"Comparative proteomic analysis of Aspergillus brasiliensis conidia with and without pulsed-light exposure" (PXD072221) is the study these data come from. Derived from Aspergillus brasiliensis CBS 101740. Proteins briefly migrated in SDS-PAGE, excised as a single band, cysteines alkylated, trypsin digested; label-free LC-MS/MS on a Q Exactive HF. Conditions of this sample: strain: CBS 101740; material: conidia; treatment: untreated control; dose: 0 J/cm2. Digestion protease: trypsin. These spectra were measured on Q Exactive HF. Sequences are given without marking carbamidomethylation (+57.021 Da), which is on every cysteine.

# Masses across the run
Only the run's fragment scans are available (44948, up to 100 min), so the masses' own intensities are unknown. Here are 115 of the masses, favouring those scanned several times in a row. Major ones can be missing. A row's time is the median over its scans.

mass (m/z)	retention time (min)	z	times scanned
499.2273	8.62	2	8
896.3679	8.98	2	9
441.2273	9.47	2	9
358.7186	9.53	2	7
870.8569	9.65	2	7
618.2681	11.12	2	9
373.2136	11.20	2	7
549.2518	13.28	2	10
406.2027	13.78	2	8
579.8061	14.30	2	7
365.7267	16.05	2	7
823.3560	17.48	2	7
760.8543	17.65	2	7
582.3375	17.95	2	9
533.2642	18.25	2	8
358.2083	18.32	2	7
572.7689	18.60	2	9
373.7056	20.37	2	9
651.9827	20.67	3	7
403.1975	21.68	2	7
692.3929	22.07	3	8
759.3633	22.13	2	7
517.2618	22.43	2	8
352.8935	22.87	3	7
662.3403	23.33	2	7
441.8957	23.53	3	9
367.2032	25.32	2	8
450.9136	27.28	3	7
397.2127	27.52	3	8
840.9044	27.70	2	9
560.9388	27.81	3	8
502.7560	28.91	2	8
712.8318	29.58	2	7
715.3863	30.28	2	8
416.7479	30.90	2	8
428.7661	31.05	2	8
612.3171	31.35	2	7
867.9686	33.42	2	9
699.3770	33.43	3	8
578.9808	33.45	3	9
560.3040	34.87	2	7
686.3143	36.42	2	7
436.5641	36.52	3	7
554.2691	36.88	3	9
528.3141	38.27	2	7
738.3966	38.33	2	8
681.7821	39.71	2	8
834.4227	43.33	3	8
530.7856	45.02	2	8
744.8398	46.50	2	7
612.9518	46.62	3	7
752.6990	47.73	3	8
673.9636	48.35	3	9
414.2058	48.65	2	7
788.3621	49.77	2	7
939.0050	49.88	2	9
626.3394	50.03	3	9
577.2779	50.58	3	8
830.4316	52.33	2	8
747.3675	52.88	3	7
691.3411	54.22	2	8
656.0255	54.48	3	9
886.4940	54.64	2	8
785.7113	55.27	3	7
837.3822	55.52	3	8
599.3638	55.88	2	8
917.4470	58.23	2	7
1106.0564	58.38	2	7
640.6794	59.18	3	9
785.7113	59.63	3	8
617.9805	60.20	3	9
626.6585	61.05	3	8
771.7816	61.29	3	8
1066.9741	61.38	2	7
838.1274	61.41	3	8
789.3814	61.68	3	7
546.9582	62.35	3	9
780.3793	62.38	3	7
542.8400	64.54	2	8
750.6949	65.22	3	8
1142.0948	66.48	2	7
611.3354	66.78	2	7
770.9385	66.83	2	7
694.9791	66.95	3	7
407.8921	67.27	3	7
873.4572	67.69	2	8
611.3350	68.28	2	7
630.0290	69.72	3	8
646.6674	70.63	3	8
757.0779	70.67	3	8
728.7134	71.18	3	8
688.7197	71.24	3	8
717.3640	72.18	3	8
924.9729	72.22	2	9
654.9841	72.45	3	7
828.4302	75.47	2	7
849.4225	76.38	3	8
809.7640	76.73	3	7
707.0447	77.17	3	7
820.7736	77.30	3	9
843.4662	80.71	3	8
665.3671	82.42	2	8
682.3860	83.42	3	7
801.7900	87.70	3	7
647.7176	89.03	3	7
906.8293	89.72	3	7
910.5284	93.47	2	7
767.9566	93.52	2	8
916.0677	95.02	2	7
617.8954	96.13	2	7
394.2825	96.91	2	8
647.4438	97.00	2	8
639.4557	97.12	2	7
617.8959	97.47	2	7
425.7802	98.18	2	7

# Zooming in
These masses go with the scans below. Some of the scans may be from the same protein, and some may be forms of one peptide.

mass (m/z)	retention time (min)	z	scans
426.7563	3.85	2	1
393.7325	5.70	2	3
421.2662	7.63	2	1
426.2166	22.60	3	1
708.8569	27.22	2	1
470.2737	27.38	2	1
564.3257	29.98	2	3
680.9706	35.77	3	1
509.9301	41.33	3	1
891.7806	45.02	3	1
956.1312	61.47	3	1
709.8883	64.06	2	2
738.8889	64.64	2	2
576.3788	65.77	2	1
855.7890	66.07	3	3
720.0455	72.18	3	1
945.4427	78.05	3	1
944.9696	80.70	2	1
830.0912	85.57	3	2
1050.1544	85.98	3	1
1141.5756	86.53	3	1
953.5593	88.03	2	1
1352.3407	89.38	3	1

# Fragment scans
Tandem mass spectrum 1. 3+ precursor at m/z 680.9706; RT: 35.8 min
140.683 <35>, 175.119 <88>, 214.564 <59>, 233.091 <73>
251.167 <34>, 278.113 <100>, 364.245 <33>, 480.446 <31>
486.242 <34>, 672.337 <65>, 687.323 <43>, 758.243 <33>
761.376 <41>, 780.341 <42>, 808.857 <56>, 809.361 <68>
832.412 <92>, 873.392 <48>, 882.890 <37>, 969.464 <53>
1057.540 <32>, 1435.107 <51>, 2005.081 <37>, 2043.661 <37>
Plausible peptides:
  YNFGGETDTSHATEQLDR, probability 90%
Peak annotations:
175.119: y1
761.376: y6
832.412: y7
969.464: y8
687.323: y12^2+
780.341: y14^2+
808.857: y15^2+
278.113: b2
873.392: y16-18^2+
809.361: y15^2+ M+1

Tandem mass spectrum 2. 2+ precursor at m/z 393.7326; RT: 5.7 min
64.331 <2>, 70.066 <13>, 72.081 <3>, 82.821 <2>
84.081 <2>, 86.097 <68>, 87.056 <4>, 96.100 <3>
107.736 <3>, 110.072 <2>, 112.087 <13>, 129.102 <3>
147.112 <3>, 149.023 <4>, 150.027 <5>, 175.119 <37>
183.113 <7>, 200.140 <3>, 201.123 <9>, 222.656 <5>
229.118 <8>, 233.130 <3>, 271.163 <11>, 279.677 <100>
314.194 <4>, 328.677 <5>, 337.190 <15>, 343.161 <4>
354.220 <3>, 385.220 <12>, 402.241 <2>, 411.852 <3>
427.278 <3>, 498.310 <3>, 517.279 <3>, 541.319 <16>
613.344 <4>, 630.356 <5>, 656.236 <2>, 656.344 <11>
Plausible peptides: no confident match

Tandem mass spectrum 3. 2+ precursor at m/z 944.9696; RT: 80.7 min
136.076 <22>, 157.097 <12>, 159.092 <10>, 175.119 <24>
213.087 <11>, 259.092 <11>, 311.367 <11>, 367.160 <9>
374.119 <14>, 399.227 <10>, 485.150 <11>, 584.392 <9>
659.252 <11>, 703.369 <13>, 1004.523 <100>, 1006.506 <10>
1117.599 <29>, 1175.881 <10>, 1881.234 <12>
Plausible peptides:
  GVEEEDILPGFVLCSPK, probability 90%
Peak annotations:
703.369: y6
1004.523: y9
1117.599: y10
157.097: b2
659.252: b6
259.092: int. EE
374.119: int. EED

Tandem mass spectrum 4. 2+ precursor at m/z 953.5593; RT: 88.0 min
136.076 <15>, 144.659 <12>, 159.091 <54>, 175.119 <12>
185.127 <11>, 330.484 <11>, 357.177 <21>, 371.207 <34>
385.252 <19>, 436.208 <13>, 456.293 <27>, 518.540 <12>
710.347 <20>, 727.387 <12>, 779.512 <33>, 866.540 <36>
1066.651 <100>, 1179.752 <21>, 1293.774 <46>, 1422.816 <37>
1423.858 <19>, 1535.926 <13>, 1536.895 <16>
Plausible peptides:
  LAWLENILSSPIIAPIR, probability 99%
Peak annotations:
175.119: y1
385.252: y3
456.293: y4
779.512: y7
866.540: y8
1066.651: y10
1179.752: y11
1293.774: y12
1422.816: y13
1535.926: y14
185.127: b2
371.207: b3
727.387: b6
710.347: b6-17
357.177: int. LEN
159.091: W immonium

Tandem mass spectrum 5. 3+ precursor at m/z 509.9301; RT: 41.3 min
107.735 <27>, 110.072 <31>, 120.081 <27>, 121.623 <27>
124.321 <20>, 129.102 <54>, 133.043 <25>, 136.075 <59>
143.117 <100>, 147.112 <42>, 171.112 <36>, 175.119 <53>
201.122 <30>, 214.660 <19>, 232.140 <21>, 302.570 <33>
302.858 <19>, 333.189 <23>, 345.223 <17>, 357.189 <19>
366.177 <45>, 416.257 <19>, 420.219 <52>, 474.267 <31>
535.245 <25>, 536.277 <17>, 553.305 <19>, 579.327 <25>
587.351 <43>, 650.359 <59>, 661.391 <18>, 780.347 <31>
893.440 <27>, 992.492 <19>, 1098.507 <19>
Plausible peptides:
  GLDIHVIASSDSTGR, probability 99%
Peak annotations:
175.119: y1
232.140: y2
333.189: y3
420.219: y4
535.245: y5
780.347: y8
893.440: y9
992.492: y10
171.112: b2
536.277: b5
143.117: a2
366.177: int. DIH
110.072: H immonium

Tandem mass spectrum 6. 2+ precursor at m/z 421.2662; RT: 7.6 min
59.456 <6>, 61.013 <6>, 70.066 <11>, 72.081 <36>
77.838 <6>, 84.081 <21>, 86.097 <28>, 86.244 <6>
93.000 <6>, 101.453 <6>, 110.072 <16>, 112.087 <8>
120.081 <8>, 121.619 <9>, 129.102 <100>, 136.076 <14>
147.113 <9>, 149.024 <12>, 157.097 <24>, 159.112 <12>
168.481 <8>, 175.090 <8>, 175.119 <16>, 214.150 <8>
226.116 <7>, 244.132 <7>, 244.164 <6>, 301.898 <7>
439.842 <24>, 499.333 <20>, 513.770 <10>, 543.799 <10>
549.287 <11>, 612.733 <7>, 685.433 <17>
Plausible peptides:
  GVSVVRPK, probability 80%
  another sequence or form, probability 20%
Peak annotations:
147.113: y1
244.164: y2
499.333: y4
685.433: y6
157.097: b2
244.132: b3
226.116: b3-18
129.102: a2
70.066: P immonium
72.081: V immonium
84.081: K-17 immonium
112.087: R-17 immonium

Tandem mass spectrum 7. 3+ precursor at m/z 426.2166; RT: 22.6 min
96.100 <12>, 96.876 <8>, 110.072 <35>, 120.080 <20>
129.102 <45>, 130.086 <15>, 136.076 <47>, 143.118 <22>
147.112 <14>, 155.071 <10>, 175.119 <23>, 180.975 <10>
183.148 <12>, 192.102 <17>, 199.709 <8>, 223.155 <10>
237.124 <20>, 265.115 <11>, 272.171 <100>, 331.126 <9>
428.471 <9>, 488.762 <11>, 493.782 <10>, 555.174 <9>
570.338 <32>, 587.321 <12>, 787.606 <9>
Plausible peptides: no confident match

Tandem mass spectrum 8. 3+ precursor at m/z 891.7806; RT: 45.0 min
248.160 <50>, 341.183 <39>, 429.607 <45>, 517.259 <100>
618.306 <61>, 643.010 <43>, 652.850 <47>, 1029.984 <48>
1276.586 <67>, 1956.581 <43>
Plausible peptides:
  VLSIGTPSPAPTSSTPSSTSGAATPGDTK at M+1, probability 60%
  another sequence or form, probability 40%
Peak annotations:
248.160: y2
517.259: y5
618.306: y6
1276.586: y14
341.183: int. AATP

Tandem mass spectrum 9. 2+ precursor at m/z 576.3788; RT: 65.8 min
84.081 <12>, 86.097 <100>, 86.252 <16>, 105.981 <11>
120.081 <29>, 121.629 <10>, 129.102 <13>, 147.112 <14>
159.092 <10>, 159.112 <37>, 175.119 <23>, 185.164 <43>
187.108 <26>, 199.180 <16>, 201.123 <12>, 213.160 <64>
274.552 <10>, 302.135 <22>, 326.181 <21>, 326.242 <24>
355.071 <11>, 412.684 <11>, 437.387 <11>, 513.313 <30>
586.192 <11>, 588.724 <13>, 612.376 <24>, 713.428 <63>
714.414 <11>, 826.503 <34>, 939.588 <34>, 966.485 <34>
Plausible peptides:
  IVIITVGLPAR, probability 99%
Peak annotations:
175.119: y1
513.313: y5
612.376: y6
713.428: y7
826.503: y8
939.588: y9
213.160: b2
326.242: b3
326.181: y3-17
185.164: a2
201.123: int. TV
86.097: L/I immonium

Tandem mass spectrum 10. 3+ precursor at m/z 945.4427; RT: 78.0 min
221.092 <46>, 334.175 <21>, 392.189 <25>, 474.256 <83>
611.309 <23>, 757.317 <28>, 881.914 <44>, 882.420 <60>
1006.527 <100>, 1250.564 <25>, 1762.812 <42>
Plausible peptides:
  GYLWNYGAFPQTWEDPNAIHPETK, probability 90%
Peak annotations:
474.256: y4
611.309: y5
1006.527: y9
1762.812: y15
881.914: y15^2+
221.092: b2
334.175: b3
757.317: int. PQTWED
882.420: y15^2+ M+1

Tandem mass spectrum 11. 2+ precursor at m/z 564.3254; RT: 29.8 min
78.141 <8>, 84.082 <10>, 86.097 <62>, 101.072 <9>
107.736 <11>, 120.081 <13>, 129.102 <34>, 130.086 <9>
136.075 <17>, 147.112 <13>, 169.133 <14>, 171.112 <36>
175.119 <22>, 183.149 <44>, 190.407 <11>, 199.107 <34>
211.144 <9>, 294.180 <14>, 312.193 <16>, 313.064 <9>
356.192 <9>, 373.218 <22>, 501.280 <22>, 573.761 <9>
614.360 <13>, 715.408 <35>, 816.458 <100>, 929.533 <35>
Plausible peptides:
  TPITTLQPTR, probability 99%
Peak annotations:
175.119: y1
373.218: y3
501.280: y4
614.360: y5
715.408: y6
816.458: y7
929.533: y8
199.107: b2
312.193: b3
356.192: y3-17
294.180: b3-18
171.112: a2
183.149: int. PI-28
211.144: int. PI
86.097: L/I immonium
101.072: Q immonium

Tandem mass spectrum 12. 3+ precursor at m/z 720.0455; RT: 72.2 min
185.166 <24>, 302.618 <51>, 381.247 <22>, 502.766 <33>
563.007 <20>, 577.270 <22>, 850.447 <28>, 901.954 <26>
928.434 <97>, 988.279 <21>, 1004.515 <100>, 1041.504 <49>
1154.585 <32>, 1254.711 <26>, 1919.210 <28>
Plausible peptides:
  LRGVEEEDILPGFVLCSPK, probability 60%
  another sequence or form, probability 40%
Peak annotations:
850.447: y7
1004.515: y9
502.766: y9^2+
928.434: b8
1041.504: b9
1154.585: b10
381.247: int. ILPG

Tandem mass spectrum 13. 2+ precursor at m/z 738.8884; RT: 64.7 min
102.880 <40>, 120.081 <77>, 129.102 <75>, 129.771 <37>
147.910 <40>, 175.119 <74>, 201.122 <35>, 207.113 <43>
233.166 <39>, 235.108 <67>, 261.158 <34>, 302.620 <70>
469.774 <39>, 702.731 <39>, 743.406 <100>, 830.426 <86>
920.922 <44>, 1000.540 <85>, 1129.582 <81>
Plausible peptides:
  SFIEGLSGPEALTR, probability 90%
Peak annotations:
175.119: y1
743.406: y7
830.426: y8
1000.540: y10
1129.582: y11
235.108: b2
207.113: a2
201.122: int. LS
233.166: int. FI-28
261.158: int. FI
120.081: F immonium

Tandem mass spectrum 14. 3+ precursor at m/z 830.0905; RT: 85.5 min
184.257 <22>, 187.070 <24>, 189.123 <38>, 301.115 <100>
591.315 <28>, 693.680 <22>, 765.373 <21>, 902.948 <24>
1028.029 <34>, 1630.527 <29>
Plausible peptides:
  GENLPPAPIDGSVDKWFFISGAAV at M+1, probability 60%
  another sequence or form, probability 40%
Peak annotations:
189.123: y2
187.070: b2
301.115: b3
591.315: int. PPAPID

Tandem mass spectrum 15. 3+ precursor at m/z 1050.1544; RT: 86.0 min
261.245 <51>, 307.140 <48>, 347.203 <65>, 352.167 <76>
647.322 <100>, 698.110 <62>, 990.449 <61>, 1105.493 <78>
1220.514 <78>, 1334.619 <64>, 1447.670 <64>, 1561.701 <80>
Plausible peptides:
  FGFAGGLFNQFDGQVDLLDDLDDHYTAR at M+2, probability 65%
  FGFAGGLFN(deam)QFDGQVDLLDDLDDHYTAR at M+1, probability 15%
  another sequence or form, probability 20%
The extra dalton could be deamidation or an isotope peak.
Peak annotations (top candidate):
347.203: y3
647.322: y5
990.449: y8
1105.493: y9
1220.514: y10
1561.701: y13
352.167: b3

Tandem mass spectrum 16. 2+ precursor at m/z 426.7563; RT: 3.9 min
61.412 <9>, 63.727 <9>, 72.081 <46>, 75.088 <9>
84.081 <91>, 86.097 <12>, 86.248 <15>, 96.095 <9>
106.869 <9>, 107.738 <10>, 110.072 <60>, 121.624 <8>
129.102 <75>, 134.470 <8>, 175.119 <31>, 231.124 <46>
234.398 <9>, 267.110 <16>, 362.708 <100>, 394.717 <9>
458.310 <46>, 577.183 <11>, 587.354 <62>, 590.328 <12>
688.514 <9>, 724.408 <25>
Plausible peptides:
  KHEAVIR, probability 80%
  another sequence or form, probability 20%
Peak annotations:
175.119: y1
458.310: y4
587.354: y5
724.408: y6
362.708: y6^2+
267.110: int. HE
72.081: V immonium
84.081: K-17 immonium
86.097: L/I immonium
110.072: H immonium

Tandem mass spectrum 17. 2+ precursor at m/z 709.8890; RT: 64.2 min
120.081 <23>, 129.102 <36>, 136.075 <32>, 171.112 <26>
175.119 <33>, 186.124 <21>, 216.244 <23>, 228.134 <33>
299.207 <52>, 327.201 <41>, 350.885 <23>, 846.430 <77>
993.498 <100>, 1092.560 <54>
Plausible peptides:
  LGGVVFGSDLVAER, probability 90%
Peak annotations:
175.119: y1
846.430: y8
993.498: y9
1092.560: y10
171.112: b2
228.134: b3
327.201: b4
299.207: a4
120.081: F immonium

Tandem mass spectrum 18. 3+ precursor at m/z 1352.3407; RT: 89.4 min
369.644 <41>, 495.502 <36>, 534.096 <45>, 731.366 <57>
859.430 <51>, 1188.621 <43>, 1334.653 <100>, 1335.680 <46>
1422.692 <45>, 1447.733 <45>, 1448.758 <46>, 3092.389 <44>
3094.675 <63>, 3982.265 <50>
Plausible peptides:
  FEAPECLFQPHLVDVDQPGIAELLFNTIQGADVDVR at M+2, probability 55%
  another sequence or form, probability 45%
Peak annotations:
731.366: y7
859.430: y8
1334.653: y12
1447.733: y13

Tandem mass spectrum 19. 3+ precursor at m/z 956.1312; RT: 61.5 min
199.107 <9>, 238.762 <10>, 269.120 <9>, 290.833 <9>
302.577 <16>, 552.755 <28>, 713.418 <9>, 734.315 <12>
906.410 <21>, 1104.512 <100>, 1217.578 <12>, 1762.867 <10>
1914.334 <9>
Plausible peptides:
  TKVEIAALYGETEDEIPTATCGDQVR, probability 60%
  another sequence or form, probability 40%
Peak annotations:
734.315: y6
906.410: y8
1104.512: y10
552.755: y10^2+
1217.578: y11
713.418: b7
1762.867: b16
199.107: int. PT

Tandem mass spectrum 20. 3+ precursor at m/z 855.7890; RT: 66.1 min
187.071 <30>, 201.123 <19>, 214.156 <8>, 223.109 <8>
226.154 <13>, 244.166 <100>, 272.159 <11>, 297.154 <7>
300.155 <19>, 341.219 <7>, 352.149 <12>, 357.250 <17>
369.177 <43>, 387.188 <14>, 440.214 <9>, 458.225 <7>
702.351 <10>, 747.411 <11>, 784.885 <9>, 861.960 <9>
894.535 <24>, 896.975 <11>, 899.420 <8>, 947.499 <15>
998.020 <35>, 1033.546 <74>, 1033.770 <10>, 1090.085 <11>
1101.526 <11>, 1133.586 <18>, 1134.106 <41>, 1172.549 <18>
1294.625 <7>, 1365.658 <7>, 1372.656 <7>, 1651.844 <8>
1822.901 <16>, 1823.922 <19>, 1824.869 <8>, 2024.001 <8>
Plausible peptides:
  GEISIATTAVEGAERADPAQVAALPK, probability 90%
Peak annotations:
244.166: y2
357.250: y3
894.535: y9
747.411: y15^2+
896.975: y18^2+
947.499: y19^2+
998.020: y20^2+
1033.546: y21^2+
1090.085: y22^2+
1133.586: y23^2+
187.071: b2
300.155: b3
387.188: b4
226.154: y2-18
369.177: b4-18
1822.901: b19-17
272.159: a3
201.123: int. IS
297.154: int. PAQ

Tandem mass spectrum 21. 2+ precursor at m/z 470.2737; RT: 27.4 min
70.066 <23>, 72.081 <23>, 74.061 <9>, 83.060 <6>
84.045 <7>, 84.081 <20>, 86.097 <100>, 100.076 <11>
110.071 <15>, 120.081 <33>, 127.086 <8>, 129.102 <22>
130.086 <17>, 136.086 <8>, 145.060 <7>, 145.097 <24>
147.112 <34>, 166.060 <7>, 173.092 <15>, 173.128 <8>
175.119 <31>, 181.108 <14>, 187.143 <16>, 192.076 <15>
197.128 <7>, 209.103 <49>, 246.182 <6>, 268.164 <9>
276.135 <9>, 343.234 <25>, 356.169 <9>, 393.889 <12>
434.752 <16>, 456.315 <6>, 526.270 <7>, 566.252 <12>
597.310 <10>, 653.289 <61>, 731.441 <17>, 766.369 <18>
Plausible peptides:
  AHFQLPVK, probability 99%
Peak annotations:
147.112: y1
246.182: y2
343.234: y3
456.315: y4
731.441: y6
434.752: y7^2+
209.103: b2
356.169: b3
597.310: b5
129.102: y1-18
130.086: y1-17
181.108: a2
197.128: int. PV
276.135: int. FQ
70.066: P immonium
72.081: V immonium
84.045: Q-17 immonium
84.081: K-17 immonium
86.097: L/I immonium
110.071: H immonium
120.081: F immonium

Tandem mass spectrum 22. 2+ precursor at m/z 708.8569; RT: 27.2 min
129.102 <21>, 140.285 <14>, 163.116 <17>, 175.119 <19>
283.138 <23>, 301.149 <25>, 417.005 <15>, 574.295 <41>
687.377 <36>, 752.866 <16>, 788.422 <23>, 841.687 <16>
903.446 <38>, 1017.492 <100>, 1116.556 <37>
Plausible peptides:
  AAGTVNDTLAQEAR, probability 99%
Peak annotations:
175.119: y1
574.295: y5
687.377: y6
788.422: y7
903.446: y8
1017.492: y9
1116.556: y10
301.149: b4
283.138: b4-18

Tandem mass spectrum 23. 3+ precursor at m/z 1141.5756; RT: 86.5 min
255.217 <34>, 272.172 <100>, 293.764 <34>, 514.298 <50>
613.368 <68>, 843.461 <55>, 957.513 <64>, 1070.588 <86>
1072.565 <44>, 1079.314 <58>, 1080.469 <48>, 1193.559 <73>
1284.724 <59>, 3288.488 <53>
Plausible peptides:
  DGQPVSPFHDIPLYAN(deam)EQQTILNMVVEIPR at M+1, probability 55%
  DGQPVSPFHDIPLYANEQQ(deam)TILNMVVEIPR at M+1, probability 10%
  DGQPVSPFHDIPLYANEQ(deam)QTILNMVVEIPR at M+1, probability 10%
  DGQPVSPFHDIPLYANEQQTILNMVVEIPR at M+2, probability 10%
The extra dalton could be deamidation or an isotope peak.
Peak annotations (top candidate):
272.172: y2
514.298: y4
613.368: y5
843.461: y7
957.513: y8
1070.588: y9
1284.724: y11
1080.469: b10
1193.559: b11

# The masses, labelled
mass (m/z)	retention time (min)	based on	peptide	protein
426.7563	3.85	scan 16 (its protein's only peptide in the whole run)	KHEAVIR (uncertain)	2-isopropylmalate synthase (A0A1L9UYM0), if the peptide is right (rests on one peptide)
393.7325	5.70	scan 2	unassigned	-
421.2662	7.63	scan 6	GVSVVRPK (uncertain)	Anoctamin dimerisation domain-containing protein (A0A1L9UZG0), if the peptide is right
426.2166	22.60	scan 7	unassigned	-
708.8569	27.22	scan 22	AAGTVNDTLAQEAR	Non-repetitive nucleoporin (A0A1L9UL06)
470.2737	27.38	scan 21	AHFQLPVK	Elongation factor 1-alpha (A0A1L9V1J5)
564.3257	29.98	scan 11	TPITTLQPTR	Non-repetitive nucleoporin (A0A1L9UL06)
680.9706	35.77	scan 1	YNFGGETDTSHATEQLDR	Anoctamin dimerisation domain-containing protein (A0A1L9UZG0)
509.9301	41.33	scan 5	GLDIHVIASSDSTGR	Non-repetitive nucleoporin (A0A1L9UL06)
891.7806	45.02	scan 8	VLSIGTPSPAPTSSTPSSTSGAATPGDTK at M+1 (uncertain)	Elongation factor 1-alpha (A0A1L9V1J5), if the peptide is right
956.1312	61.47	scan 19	TKVEIAALYGETEDEIPTATCGDQVR (uncertain)	Elongation factor 1-alpha (A0A1L9V1J5), if the peptide is right
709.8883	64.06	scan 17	LGGVVFGSDLVAER	Non-repetitive nucleoporin (A0A1L9UL06)
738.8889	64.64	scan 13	SFIEGLSGPEALTR	Non-repetitive nucleoporin (A0A1L9UL06)
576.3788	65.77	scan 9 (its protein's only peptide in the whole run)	IVIITVGLPAR	Elongator complex protein 2 (A0A1L9UC03) (rests on one peptide)
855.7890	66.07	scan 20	GEISIATTAVEGAERADPAQVAALPK	Inorganic pyrophosphatase (A0A1L9UVQ2)
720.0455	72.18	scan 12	LRGVEEEDILPGFVLCSPK (uncertain)	Elongation factor 1-alpha (A0A1L9V1J5), if the peptide is right
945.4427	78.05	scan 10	GYLWNYGAFPQTWEDPNAIHPETK	Inorganic pyrophosphatase (A0A1L9UVQ2)
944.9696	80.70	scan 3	GVEEEDILPGFVLCSPK	Elongation factor 1-alpha (A0A1L9V1J5)
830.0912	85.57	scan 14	GENLPPAPIDGSVDKWFFISGAAV at M+1 (uncertain)	Inorganic pyrophosphatase (A0A1L9UVQ2), if the peptide is right
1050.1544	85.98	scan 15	FGFAGGLFNQFDGQVDLLDDLDDHYTAR at M+2 (uncertain)	PhoD-like phosphatase domain-containing protein (A0A1L9UR14), if the peptide is right
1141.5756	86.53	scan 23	DGQPVSPFHDIPLYAN(deam)EQQTILNMVVEIPR at M+1 (uncertain)	Inorganic pyrophosphatase (A0A1L9UVQ2)
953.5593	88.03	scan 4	LAWLENILSSPIIAPIR	PhoD-like phosphatase domain-containing protein (A0A1L9UR14)
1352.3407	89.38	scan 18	FEAPECLFQPHLVDVDQPGIAELLFNTIQGADVDVR at M+2 (uncertain)	Actin-related protein 2 (A0A1L9UPG0), if the peptide is right

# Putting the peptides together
- Scans 3 and 21: 2 peptides of Elongation factor 1-alpha (ASPBRDRAFT_191107, A0A1L9V1J5). These scans cover residues 347-354 and 581-597 of its 722 residues. Scans 8, 12 and 19 may belong here too.
- Scans 5, 11, 13, 17 and 22: 5 peptides of Non-repetitive nucleoporin (ASPBRDRAFT_29283, A0A1L9UL06). These scans cover residues 75-88, 238-252, 454-463, 735-748 and 1316-1329 of its 1362 residues.
- Scans 10, 20 and 23: 3 peptides of Inorganic pyrophosphatase (ASPBRDRAFT_117387, A0A1L9UVQ2). These scans cover residues 23-52, 89-112 and 238-263 of its 287 residues. Scan 14 may belong here too.